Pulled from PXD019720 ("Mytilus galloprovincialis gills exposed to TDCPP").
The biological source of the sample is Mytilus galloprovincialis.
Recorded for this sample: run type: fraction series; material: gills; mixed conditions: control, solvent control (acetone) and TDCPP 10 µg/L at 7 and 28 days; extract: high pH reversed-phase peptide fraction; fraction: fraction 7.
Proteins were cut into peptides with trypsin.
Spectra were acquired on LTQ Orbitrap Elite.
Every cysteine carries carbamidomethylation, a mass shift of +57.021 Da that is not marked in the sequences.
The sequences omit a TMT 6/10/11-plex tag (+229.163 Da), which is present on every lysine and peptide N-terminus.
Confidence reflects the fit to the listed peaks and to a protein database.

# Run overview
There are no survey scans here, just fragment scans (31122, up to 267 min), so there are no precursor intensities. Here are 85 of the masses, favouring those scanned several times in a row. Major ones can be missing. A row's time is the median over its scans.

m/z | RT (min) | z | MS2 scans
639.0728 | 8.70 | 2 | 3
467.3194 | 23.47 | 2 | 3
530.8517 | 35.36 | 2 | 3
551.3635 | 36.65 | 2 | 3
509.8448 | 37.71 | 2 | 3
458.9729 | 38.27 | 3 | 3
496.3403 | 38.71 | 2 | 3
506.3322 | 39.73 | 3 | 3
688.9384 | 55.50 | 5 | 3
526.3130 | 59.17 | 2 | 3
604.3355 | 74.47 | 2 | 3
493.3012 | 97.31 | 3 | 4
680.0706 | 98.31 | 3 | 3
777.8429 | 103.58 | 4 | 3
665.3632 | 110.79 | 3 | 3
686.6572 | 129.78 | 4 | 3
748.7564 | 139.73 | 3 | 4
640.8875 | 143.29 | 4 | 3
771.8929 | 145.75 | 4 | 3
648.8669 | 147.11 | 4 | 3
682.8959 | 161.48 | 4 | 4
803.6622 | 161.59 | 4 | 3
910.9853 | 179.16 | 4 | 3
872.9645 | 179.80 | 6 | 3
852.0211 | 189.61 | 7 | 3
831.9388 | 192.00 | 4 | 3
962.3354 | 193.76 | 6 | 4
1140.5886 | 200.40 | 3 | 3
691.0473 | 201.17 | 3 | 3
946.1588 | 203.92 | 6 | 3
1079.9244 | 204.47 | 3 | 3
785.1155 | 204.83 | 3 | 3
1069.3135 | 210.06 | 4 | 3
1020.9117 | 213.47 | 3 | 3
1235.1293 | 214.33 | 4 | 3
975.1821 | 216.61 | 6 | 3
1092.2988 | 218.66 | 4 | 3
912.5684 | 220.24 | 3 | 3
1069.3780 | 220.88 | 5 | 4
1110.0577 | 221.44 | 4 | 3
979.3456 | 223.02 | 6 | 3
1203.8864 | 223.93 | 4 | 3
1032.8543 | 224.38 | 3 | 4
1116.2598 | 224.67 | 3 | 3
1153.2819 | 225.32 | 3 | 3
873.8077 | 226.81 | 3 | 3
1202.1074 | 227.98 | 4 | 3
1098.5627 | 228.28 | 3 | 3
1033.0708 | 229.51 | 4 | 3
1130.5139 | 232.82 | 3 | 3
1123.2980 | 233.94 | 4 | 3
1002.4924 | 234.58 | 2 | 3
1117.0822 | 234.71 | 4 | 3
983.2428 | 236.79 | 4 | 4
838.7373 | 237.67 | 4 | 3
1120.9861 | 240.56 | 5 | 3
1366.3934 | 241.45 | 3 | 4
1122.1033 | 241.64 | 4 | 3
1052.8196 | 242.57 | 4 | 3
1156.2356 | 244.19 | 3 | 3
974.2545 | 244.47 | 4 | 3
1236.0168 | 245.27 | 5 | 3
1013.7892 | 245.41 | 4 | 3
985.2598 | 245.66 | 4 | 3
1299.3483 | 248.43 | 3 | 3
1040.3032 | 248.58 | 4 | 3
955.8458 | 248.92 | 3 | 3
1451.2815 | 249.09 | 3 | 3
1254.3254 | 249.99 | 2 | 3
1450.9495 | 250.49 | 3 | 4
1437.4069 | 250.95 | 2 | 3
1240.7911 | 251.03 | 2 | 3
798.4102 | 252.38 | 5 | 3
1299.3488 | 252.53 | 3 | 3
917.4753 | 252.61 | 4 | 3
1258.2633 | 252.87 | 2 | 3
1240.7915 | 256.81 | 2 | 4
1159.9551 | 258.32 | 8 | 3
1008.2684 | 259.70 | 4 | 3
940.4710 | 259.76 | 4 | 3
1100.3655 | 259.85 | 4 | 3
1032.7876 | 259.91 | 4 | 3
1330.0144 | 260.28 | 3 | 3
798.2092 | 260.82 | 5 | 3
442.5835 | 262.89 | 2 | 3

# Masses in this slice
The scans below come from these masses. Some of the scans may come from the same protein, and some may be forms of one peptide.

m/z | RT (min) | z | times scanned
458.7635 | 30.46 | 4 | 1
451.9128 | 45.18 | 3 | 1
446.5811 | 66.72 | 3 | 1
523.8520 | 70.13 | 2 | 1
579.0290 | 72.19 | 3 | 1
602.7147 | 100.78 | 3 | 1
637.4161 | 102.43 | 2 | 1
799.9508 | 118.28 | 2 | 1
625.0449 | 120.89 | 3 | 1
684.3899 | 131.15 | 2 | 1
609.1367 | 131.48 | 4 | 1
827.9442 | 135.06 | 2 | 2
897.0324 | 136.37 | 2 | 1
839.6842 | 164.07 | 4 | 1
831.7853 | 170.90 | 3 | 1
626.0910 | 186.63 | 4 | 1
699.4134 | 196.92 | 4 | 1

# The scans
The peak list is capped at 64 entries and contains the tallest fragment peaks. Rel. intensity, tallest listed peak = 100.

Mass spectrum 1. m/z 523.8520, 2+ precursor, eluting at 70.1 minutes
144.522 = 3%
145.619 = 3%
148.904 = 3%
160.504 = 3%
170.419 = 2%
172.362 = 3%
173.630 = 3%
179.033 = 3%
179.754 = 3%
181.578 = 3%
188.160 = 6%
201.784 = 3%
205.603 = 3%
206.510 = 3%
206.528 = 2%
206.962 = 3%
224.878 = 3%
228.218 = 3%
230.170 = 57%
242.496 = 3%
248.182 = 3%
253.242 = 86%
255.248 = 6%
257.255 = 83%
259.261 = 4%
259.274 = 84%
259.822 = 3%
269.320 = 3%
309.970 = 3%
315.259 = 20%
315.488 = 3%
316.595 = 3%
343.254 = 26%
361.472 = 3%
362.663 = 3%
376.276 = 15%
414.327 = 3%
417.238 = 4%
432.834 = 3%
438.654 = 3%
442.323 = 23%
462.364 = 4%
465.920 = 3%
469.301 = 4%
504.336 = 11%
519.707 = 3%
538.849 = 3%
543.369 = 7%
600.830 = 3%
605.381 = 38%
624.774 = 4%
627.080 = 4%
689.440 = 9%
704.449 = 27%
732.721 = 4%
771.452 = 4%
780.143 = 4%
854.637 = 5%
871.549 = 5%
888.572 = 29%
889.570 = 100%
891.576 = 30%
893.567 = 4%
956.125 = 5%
Peak labels: none made
Proposed peptide: unassigned

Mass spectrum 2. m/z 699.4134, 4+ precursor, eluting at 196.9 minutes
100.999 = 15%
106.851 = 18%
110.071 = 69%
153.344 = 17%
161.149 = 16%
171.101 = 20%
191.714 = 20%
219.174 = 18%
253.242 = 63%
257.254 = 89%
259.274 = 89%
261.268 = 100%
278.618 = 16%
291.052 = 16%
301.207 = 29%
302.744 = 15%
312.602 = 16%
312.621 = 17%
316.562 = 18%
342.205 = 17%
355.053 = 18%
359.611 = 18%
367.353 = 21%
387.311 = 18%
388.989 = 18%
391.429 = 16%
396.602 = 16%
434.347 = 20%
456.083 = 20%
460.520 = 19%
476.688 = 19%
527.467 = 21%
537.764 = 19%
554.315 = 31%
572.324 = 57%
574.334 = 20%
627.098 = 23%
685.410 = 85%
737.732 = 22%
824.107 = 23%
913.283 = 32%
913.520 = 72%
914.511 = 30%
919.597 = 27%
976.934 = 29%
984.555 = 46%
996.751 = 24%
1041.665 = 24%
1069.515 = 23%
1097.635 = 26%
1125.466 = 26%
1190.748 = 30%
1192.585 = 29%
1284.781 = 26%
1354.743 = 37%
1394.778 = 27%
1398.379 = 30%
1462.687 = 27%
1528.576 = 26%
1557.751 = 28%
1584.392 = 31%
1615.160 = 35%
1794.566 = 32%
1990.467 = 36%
Peak labels: 919.597 y4; 1190.748 y7; 301.207 b1; 572.324 b4; 685.410 b5; 913.520 b7; 984.555 b8; 1097.635 b9; 1354.743 b11; 554.315 b4-H2O; 342.205 internal LLD; 110.071 imm. H
Proposed peptide: APSSLLDALEQHLASLEGKK
Posterior probability: 90%
From: Phosphatidylinositol-binding clathrin assembly protein (MGAL_10B021994, A0A8B6DG25)

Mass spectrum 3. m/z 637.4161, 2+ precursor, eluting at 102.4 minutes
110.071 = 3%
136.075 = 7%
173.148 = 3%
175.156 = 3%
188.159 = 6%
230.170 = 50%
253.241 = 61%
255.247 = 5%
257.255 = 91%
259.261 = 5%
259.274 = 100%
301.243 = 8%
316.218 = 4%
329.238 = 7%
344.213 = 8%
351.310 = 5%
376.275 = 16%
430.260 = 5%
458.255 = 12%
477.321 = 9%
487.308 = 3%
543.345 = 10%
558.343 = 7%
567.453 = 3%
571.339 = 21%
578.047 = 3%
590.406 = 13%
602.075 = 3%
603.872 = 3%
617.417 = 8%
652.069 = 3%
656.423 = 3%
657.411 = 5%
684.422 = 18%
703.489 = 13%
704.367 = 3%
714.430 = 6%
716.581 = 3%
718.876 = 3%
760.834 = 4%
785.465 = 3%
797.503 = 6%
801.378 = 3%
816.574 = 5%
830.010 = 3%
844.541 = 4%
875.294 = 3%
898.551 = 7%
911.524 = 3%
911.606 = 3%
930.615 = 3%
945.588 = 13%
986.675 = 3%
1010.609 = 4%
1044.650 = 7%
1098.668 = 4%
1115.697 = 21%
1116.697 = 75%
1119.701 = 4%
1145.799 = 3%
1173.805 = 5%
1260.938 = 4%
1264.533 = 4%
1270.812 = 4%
Peak labels: 376.275 y1; 477.321 y2; 590.406 y3; 703.489 y4; 816.574 y5; 930.615 y6; 344.213 b1; 458.255 b2; 571.339 b3; 684.422 b4; 797.503 b5; 898.551 b6; 316.218 a1; 430.260 a2; 543.345 a3; 656.423 a4; 230.170 whole tag
Proposed peptide: NNIILTK
Posterior probability: 85%
Runners-up: none of these [15%]
From: RNA helicase (MGAL_10B055358, A0A8B6C6W9)

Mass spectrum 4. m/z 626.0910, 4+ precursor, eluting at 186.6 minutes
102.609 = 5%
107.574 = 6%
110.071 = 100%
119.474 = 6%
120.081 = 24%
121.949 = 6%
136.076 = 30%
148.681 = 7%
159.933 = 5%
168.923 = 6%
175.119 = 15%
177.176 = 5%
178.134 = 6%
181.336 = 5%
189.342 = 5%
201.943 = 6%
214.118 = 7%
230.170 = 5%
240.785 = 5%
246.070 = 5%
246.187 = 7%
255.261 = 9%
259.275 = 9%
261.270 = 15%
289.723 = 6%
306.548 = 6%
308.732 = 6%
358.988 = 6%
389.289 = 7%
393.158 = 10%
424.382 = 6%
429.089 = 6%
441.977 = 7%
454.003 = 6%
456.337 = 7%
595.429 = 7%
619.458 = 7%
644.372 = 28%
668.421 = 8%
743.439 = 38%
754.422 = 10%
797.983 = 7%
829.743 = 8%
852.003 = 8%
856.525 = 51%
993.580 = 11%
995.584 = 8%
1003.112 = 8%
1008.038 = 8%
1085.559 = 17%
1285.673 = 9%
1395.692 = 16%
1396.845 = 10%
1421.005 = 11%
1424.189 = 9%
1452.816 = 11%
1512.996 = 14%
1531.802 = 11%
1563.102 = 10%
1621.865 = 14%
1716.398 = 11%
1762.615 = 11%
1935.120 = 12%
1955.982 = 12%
Peak labels: 175.119 y1; 644.372 y5; 743.439 y6; 856.525 y7; 993.580 y8; 1085.559 b7; 1395.692 b9; 214.118 internal VN; 110.071 imm. H; 120.081 imm. F; 136.076 imm. Y; 230.170 whole tag
Proposed peptide: RQQDAQEYFLHLVNLLER
Posterior probability: 90%
From: Ubiquitin carboxyl-terminal hydrolase (MGAL_10B002486, A0A8B6DLY5)

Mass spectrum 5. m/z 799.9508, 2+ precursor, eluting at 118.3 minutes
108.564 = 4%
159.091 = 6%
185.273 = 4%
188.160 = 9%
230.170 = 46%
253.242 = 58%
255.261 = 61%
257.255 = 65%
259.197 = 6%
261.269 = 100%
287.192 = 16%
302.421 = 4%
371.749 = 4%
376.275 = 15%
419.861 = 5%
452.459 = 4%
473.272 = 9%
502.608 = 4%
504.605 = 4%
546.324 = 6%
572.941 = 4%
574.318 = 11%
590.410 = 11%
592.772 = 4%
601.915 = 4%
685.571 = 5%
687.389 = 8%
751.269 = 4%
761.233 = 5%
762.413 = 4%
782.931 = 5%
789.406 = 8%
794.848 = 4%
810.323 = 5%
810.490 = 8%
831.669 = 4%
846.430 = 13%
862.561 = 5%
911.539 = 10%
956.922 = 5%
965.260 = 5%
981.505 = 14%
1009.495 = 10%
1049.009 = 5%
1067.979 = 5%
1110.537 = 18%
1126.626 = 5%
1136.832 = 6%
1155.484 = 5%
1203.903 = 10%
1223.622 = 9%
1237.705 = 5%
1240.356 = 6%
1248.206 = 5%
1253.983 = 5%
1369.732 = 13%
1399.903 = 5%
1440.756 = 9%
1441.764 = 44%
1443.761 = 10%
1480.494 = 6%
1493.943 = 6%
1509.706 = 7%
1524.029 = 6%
Peak labels: 376.275 y1; 590.410 y3; 810.490 y5; 911.539 y6; 1126.626 y8; 287.192 b1; 473.272 b2; 574.318 b3; 789.406 b5; 846.430 b6; 1009.495 b7; 1110.537 b8; 1223.622 b9; 259.197 a1; 546.324 a3; 159.091 imm. W; 230.170 whole tag
Proposed peptide: GWTNTGYTIK
Posterior probability: 99%
From: Uncharacterized protein (MGAL_10B091645, A0A8B6GPV5)

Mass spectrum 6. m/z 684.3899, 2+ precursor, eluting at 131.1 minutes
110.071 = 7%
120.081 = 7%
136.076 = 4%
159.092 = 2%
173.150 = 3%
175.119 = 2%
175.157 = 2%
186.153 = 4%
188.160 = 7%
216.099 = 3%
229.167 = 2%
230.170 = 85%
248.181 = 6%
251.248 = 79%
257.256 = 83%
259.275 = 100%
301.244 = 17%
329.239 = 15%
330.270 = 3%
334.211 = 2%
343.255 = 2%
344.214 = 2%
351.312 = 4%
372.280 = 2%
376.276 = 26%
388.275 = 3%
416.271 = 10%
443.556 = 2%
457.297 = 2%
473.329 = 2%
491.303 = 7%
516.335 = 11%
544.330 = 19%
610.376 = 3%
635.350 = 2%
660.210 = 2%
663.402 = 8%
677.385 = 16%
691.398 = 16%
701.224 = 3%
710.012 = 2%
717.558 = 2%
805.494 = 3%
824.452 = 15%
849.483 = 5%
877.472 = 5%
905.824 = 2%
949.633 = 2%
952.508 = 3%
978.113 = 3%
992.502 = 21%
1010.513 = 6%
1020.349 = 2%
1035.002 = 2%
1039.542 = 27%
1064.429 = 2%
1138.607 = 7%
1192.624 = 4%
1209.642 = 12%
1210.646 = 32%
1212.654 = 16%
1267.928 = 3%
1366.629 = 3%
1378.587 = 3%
Peak labels: 376.276 y1; 491.303 y2; 677.385 y3; 824.452 y4; 952.508 y5; 1039.542 y6; 329.239 b1; 416.271 b2; 544.330 b3; 691.398 b4; 877.472 b5; 992.502 b6; 301.244 a1; 388.275 a2; 516.335 a3; 663.402 a4; 849.483 a5; 120.081 imm. F; 159.092 imm. W; 230.170 whole tag
Proposed peptide: VSQFWDK
Posterior probability: 99%
From: IQ domain-containing protein K (MGAL_10B021888, A0A8B6CCZ1)

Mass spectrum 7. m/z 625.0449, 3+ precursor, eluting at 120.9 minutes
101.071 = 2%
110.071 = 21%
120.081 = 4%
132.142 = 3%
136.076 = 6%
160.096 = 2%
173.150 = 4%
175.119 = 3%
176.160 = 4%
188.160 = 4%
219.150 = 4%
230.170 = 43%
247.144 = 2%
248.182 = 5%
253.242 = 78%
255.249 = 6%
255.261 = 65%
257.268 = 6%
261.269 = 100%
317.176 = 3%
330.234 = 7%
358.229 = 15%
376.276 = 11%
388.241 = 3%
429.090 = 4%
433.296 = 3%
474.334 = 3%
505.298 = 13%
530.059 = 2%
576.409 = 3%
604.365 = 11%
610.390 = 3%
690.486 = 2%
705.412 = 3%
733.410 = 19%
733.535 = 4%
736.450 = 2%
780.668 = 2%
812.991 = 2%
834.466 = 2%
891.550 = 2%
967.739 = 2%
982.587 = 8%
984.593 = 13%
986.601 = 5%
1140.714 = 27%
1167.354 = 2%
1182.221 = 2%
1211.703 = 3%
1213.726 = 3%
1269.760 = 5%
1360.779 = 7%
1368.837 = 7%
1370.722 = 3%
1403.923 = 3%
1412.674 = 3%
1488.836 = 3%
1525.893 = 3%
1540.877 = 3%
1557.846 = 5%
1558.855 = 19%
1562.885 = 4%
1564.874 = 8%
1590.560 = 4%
Peak labels: 376.276 y1; 733.535 y2; 1140.714 y5; 1269.760 y6; 1368.837 y7; 358.229 b1; 505.298 b2; 604.365 b3; 733.410 b4; 330.234 a1; 705.412 a4; 101.071 imm. Q; 120.081 imm. F; 136.076 imm. Y; 230.170 whole tag
Proposed peptide: QFVEPYFKK
Posterior probability: 99%
From: Ubiquitin carboxyl-terminal hydrolase (MGAL_10B002486, A0A8B6DLY5)

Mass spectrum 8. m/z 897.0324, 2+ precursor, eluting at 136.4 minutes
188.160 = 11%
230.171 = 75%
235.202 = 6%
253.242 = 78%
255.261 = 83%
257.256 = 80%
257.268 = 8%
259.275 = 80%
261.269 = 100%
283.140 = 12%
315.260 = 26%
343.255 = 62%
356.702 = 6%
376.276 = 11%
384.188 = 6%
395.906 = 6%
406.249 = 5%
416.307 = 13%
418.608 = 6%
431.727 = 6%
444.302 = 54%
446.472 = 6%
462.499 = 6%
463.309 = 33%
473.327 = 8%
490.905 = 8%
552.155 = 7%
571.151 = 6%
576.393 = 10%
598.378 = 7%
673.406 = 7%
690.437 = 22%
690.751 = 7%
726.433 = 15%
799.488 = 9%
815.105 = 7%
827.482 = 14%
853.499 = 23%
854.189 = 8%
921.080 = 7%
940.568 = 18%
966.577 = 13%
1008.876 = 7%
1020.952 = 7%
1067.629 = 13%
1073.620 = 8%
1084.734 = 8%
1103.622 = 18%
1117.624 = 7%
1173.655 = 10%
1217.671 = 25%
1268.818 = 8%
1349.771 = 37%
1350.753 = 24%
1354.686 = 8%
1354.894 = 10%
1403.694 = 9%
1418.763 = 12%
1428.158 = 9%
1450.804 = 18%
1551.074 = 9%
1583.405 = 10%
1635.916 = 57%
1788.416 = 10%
Peak labels: 376.276 y1; 463.309 y2; 576.393 y3; 690.437 y4; 853.499 y5; 966.577 y6; 1067.629 y7; 1349.771 y10; 1450.804 y11; 343.255 b1; 444.302 b2; 598.378 b4; 726.433 b5; 827.482 b6; 940.568 b7; 1103.622 b8; 1217.671 b9; 673.406 y4-NH3; 315.260 a1; 416.307 a2; 799.488 a6; 283.140 internal PGQ; 384.188 internal TPGQ; 230.171 whole tag
Proposed peptide: LTPGQTLYNISK
Posterior probability: 99%
From: Nucleoside phosphorylase domain-containing protein (MGAL_10B038876, A0A8B6CR65)

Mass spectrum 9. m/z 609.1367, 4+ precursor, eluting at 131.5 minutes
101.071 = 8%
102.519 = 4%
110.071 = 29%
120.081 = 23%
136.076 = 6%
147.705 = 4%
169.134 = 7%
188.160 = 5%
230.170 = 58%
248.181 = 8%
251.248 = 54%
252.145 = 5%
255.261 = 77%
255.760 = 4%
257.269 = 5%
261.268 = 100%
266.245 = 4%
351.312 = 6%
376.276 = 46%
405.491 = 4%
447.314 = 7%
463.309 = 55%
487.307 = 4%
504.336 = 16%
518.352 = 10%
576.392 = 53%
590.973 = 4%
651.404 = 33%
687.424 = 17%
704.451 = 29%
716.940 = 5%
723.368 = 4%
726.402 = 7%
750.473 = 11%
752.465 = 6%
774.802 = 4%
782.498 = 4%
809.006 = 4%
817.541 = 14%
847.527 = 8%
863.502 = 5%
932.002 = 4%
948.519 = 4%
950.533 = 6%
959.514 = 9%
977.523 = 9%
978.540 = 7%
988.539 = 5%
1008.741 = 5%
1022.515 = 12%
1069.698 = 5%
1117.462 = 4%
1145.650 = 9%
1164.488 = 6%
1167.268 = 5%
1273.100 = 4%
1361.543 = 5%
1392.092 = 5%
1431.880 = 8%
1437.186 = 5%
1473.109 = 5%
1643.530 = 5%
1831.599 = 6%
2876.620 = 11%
Peak labels: 376.276 y1; 463.309 y2; 576.392 y3; 704.451 y4; 817.541 y5; 716.940 b6^2+; 752.465 b7^2+; 809.006 b8^2+; 687.424 y4-NH3; 101.071 imm. Q; 120.081 imm. F; 230.170 whole tag
Proposed peptide: KFPKEDALLQLSK
Posterior probability: 99%
From: Ceramide synthetase (MGAL_10B033596, A0A8B6CPJ0)

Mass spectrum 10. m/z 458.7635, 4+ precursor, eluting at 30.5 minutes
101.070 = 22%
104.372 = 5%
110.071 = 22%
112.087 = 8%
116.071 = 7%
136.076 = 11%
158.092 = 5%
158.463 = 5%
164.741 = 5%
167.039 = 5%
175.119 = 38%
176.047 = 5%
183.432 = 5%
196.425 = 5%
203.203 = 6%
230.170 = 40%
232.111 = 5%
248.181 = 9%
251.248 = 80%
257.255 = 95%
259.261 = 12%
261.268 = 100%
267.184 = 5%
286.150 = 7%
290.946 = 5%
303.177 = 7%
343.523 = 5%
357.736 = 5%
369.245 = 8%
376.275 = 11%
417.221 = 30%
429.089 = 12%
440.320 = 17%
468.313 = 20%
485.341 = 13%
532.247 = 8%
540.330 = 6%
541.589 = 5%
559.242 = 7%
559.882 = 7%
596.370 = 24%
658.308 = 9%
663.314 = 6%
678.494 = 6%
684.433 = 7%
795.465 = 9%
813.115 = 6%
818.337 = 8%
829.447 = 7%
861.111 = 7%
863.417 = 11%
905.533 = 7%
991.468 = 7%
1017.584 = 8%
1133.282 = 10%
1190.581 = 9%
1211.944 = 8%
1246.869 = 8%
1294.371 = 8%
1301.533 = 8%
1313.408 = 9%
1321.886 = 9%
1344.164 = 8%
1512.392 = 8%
Peak labels: 175.119 y1; 303.177 y2; 417.221 y3; 532.247 y4; 485.341 b2; 684.433 b4; 158.092 y1-NH3; 286.150 y2-NH3; 468.313 b2-NH3; 596.370 b3-NH3; 795.465 b5-NH3; 101.070 imm. Q; 112.087 imm. R-NH3; 230.170 whole tag
Proposed peptide: RVQAQMKDNQR
Posterior probability: 98%
From: Myosin heavy chain (MGAL_10B062845, A0A8B6EPW8)

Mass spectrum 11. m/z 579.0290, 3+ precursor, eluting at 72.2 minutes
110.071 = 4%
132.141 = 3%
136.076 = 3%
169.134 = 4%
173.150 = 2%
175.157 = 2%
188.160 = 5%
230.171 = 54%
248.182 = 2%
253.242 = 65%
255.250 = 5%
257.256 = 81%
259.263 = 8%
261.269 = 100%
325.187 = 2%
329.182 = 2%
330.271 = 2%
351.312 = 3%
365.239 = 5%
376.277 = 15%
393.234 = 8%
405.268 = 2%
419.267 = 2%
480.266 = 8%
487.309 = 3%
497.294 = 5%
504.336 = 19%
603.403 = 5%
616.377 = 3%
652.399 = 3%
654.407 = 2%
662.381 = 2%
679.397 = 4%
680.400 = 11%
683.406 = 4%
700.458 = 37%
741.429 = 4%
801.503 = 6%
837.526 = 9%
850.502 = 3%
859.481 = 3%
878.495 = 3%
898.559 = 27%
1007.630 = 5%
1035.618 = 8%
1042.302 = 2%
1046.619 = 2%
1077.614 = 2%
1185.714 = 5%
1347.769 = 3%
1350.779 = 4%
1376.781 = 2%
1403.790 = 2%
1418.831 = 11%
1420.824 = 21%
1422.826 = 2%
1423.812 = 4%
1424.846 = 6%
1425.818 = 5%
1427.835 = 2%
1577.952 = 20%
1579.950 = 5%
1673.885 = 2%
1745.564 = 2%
Peak labels: 376.277 y1; 504.336 y2; 603.403 y3; 700.458 y4; 801.503 y5; 898.559 y6; 393.234 b1; 480.266 b2; 837.526 b3; 419.267 b3^2+; 1035.618 b5; 616.377 b7^2+; 680.400 b8^2+; 487.309 y2-NH3; 365.239 a1; 1007.630 a5; 325.187 internal PVQ; 136.076 imm. Y; 230.171 whole tag
Proposed peptide: YSKPTPVQK
Posterior probability: 99%
From: RNA helicase (MGAL_10B055358, A0A8B6C6W9)

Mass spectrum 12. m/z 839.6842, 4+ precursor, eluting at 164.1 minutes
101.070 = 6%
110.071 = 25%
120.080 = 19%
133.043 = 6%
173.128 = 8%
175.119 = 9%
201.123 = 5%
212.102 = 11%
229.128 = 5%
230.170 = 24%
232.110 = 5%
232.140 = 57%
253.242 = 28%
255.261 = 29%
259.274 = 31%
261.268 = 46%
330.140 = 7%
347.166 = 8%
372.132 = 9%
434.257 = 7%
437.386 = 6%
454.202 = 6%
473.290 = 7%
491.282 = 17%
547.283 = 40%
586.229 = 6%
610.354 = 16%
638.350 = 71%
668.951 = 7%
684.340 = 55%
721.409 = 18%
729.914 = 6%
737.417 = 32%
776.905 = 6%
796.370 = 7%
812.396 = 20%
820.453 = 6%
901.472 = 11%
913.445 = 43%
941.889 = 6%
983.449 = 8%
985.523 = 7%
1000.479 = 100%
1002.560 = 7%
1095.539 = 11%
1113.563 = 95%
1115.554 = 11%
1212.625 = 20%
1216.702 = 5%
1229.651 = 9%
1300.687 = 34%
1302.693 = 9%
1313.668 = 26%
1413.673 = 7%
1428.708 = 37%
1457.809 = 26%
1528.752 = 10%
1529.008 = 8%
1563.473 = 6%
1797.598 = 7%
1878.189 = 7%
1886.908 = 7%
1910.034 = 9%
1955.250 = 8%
Peak labels: 175.119 y1; 232.140 y2; 347.166 y3; 547.283 y5; 684.340 y6; 812.396 y7; 913.445 y8; 1000.479 y9; 1113.563 y10; 1212.625 y11; 1313.668 y12; 1428.708 y13; 434.257 b2; 491.282 b3; 638.350 b4; 737.417 b5; 985.523 b7; 1457.809 b9; 330.140 y3-NH3; 983.449 y9-NH3; 1095.539 y10-H2O; 820.453 b6-H2O; 610.354 a4; 173.128 internal VT-CO; 201.123 internal VT; 212.102 internal PN; 372.132 internal PNC; 454.202 internal STQH; 473.290 internal KD; 586.229 internal PNCVD; 721.409 internal TFKD; 101.070 imm. Q; 110.071 imm. H; 120.080 imm. F; 133.043 imm. C(cam); 230.170 whole tag
Proposed peptide: GFGFVTFKDPNCVDTVLSTQHSIDGR
Posterior probability: 99%
From: RNA-binding protein Musashi (MGAL_10B043474, A0A8B6D2S3)

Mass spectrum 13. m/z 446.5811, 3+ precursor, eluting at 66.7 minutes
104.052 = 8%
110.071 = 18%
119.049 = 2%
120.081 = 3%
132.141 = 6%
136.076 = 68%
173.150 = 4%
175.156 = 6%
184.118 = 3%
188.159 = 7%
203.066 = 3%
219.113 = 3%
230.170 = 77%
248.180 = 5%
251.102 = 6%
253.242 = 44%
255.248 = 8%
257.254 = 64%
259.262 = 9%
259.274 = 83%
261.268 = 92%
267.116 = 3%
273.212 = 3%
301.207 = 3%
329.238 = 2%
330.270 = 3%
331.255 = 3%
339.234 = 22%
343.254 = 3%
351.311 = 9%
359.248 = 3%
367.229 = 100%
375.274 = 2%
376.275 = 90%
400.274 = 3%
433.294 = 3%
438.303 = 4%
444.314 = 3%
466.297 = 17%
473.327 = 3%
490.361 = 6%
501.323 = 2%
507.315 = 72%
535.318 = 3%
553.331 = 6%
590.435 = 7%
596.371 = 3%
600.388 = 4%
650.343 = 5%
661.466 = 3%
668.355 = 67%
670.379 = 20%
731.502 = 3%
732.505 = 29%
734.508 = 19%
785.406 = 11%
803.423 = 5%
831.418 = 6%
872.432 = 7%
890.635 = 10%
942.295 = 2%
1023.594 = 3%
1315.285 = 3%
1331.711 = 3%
Peak labels: 376.275 y1; 507.315 y2; 670.379 y3; 785.406 y4; 872.432 y5; 367.229 b1; 184.118 b1^2+; 466.297 b2; 553.331 b3; 668.355 b4; 831.418 b5; 359.248 y1-NH3; 535.318 b3-H2O; 650.343 b4-H2O; 339.234 a1; 438.303 a2; 803.423 a5; 203.066 internal SD; 104.052 imm. M; 110.071 imm. H; 136.076 imm. Y; 230.170 whole tag
Proposed peptide: HVSDYMK
Posterior probability: 99%
From: Large ribosomal subunit protein uL18 (MGAL_10B016514, A0A8B6GGN9)

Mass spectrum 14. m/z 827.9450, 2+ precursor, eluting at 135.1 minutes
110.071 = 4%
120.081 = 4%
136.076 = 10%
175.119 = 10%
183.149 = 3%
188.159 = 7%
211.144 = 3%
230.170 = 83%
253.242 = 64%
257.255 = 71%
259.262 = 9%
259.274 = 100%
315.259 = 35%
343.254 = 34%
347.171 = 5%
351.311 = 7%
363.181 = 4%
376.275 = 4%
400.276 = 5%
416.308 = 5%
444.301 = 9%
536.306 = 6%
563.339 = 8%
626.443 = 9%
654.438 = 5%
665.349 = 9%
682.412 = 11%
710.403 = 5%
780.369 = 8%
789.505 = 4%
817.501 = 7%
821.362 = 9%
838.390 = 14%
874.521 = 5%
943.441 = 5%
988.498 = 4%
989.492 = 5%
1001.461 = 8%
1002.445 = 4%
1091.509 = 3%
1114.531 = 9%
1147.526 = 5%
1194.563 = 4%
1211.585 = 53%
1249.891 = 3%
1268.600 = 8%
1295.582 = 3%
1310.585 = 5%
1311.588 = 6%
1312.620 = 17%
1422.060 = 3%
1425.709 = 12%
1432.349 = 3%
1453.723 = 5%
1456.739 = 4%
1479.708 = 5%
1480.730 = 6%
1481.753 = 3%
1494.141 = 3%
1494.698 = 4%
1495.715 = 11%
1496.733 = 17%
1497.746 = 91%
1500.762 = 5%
Peak labels: 175.119 y1; 363.181 y3; 838.390 y8; 1001.461 y9; 1114.531 y10; 1211.585 y11; 343.254 b1; 444.301 b2; 654.438 b4; 817.501 b5; 874.521 b6; 821.362 y8-NH3; 1194.563 y11-NH3; 315.259 a1; 416.308 a2; 626.443 a4; 789.505 a5; 136.076 imm. Y; 230.170 whole tag
Proposed peptide: LTPLYGPGYTGMR
Posterior probability: 99%
From: Ubiquitin carboxyl-terminal hydrolase (MGAL_10B002486, A0A8B6DLY5)

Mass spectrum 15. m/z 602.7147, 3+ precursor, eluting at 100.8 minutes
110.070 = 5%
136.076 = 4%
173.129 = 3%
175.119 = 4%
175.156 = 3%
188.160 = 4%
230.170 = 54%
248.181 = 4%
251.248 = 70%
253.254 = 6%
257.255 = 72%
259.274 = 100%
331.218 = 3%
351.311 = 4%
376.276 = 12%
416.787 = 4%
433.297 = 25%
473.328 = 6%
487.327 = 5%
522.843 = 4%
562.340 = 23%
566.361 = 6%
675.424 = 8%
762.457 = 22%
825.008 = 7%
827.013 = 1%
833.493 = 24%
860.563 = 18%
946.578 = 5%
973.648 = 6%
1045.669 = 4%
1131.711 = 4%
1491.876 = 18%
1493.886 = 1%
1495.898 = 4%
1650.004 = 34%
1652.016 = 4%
Peak labels: 376.276 y1; 433.297 y2; 562.340 y3; 675.424 y4; 762.457 y5; 833.493 y6; 946.578 y7; 331.218 b1; 860.563 b4; 973.648 b5; 487.327 b5^2+; 522.843 b6^2+; 1131.711 b7; 566.361 b7^2+; 230.170 whole tag
Proposed peptide: TKATIASLEGK
Posterior probability: 99%
From: Myosin heavy chain (MGAL_10B062845, A0A8B6EPW8)

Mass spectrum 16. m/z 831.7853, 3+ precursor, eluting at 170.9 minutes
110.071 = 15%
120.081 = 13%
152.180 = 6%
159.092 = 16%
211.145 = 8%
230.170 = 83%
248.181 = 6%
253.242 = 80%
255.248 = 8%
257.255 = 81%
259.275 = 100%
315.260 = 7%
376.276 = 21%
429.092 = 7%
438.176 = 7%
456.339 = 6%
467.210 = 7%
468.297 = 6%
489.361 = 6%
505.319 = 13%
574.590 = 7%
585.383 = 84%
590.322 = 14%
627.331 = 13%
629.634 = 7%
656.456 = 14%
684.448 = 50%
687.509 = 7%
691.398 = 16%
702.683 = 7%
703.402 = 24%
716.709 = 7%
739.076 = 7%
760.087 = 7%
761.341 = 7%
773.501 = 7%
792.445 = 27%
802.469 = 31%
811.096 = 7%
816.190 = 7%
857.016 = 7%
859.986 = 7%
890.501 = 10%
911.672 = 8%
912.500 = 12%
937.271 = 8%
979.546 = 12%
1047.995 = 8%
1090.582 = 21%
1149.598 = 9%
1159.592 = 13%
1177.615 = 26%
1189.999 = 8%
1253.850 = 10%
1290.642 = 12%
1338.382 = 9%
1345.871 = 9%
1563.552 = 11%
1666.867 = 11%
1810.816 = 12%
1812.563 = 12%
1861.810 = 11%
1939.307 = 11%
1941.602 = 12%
Peak labels: 376.276 y1; 505.319 y2; 691.398 y3; 792.445 y4; 590.322 b3; 703.402 b4; 802.469 b5; 1090.582 b8; 1177.615 b9; 1159.592 b9-H2O; 315.260 a1; 159.092 imm. W; 230.170 whole tag
Proposed peptide: LSCIVSSNSPIQSVTWEK
Posterior probability: 99%
From: Uncharacterized protein (MGAL_10B091645, A0A8B6GPV5)

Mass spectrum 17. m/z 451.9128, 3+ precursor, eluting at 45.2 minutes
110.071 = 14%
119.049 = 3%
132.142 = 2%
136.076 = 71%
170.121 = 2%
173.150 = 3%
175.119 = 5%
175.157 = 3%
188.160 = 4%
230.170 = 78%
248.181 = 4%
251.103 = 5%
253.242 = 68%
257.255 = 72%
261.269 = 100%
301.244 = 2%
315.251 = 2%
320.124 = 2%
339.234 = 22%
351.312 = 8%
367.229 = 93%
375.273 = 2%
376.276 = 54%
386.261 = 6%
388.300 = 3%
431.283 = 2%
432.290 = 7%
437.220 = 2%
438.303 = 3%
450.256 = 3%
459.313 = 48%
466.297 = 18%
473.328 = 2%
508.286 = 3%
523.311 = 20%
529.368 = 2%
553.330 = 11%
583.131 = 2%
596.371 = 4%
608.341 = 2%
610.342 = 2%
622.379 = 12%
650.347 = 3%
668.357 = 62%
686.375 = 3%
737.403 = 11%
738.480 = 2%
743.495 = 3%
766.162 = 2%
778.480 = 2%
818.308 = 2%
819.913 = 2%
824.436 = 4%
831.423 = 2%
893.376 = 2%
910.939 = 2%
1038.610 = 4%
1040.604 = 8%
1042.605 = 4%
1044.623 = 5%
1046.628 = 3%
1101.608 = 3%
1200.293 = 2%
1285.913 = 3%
Against scan 13, this peptide measures about 16.00 Da heavier. Recurring here: that scan's b1, b2, b3, b4, b5 and y1. Shifted by that mass: that scan's y2 to 523.311, y3 to 686.375.
Peak labels: 376.276 y1; 523.311 y2; 686.375 y3; 367.229 b1; 466.297 b2; 553.330 b3; 668.357 b4; 831.423 b5; 459.313 y2-CH4SO; 622.379 y3-CH4SO; 737.403 y4-CH4SO; 824.436 y5-CH4SO; 650.347 b4-H2O; 339.234 a1; 438.303 a2; 110.071 imm. H; 136.076 imm. Y; 230.170 whole tag
Proposed peptide: HVSDYM[Oxidation]K
Posterior probability: 99%
From: Large ribosomal subunit protein uL18 (MGAL_10B016514, A0A8B6GGN9)

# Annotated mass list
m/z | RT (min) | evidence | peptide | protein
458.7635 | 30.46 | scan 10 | RVQAQMKDNQR | Myosin heavy chain (A0A8B6EPW8)
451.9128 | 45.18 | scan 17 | HVSDYM[Oxidation]K | Large ribosomal subunit protein uL18 (A0A8B6GGN9)
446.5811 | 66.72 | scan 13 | HVSDYMK | Large ribosomal subunit protein uL18 (A0A8B6GGN9)
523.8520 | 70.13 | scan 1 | unknown | -
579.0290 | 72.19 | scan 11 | YSKPTPVQK | RNA helicase (A0A8B6C6W9)
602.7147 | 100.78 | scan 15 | TKATIASLEGK | Myosin heavy chain (A0A8B6EPW8)
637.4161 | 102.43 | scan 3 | NNIILTK | RNA helicase (A0A8B6C6W9)
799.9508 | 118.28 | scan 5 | GWTNTGYTIK | Uncharacterized protein (A0A8B6GPV5)
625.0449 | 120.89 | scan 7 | QFVEPYFKK | Ubiquitin carboxyl-terminal hydrolase (A0A8B6DLY5)
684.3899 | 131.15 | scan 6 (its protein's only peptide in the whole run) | VSQFWDK | IQ domain-containing protein K (A0A8B6CCZ1) (rests on one peptide)
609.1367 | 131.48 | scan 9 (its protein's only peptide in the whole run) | KFPKEDALLQLSK | Ceramide synthetase (A0A8B6CPJ0) (rests on one peptide)
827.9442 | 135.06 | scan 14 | LTPLYGPGYTGMR | Ubiquitin carboxyl-terminal hydrolase (A0A8B6DLY5)
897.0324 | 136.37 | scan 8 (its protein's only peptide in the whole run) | LTPGQTLYNISK | Nucleoside phosphorylase domain-containing protein (A0A8B6CR65) (rests on one peptide)
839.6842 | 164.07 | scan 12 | GFGFVTFKDPNCVDTVLSTQHSIDGR | RNA-binding protein Musashi (A0A8B6D2S3)
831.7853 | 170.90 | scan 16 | LSCIVSSNSPIQSVTWEK | Uncharacterized protein (A0A8B6GPV5)
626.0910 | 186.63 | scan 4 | RQQDAQEYFLHLVNLLER | Ubiquitin carboxyl-terminal hydrolase (A0A8B6DLY5)
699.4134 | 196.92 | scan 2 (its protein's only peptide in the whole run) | APSSLLDALEQHLASLEGKK | Phosphatidylinositol-binding clathrin assembly protein (A0A8B6DG25) (rests on one peptide)

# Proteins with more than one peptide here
- Scans 3 and 11: 2 peptides of RNA helicase (MGAL_10B055358, A0A8B6C6W9). These scans cover residues 361-376 of its 820 residues.
- Scans 4, 7 and 14: 3 peptides of Ubiquitin carboxyl-terminal hydrolase (MGAL_10B002486, A0A8B6DLY5). These scans cover residues 52-60, 307-319 and 417-434 of its 798 residues.
- Scans 5 and 16: 2 peptides of Uncharacterized protein (MGAL_10B091645, A0A8B6GPV5). These scans cover residues 203-212 and 466-483 of its 1626 residues.
- Scans 10 and 15: 2 peptides of Myosin heavy chain (MGAL_10B062845, A0A8B6EPW8). These scans cover residues 1174-1184 and 1337-1347 of its 1489 residues.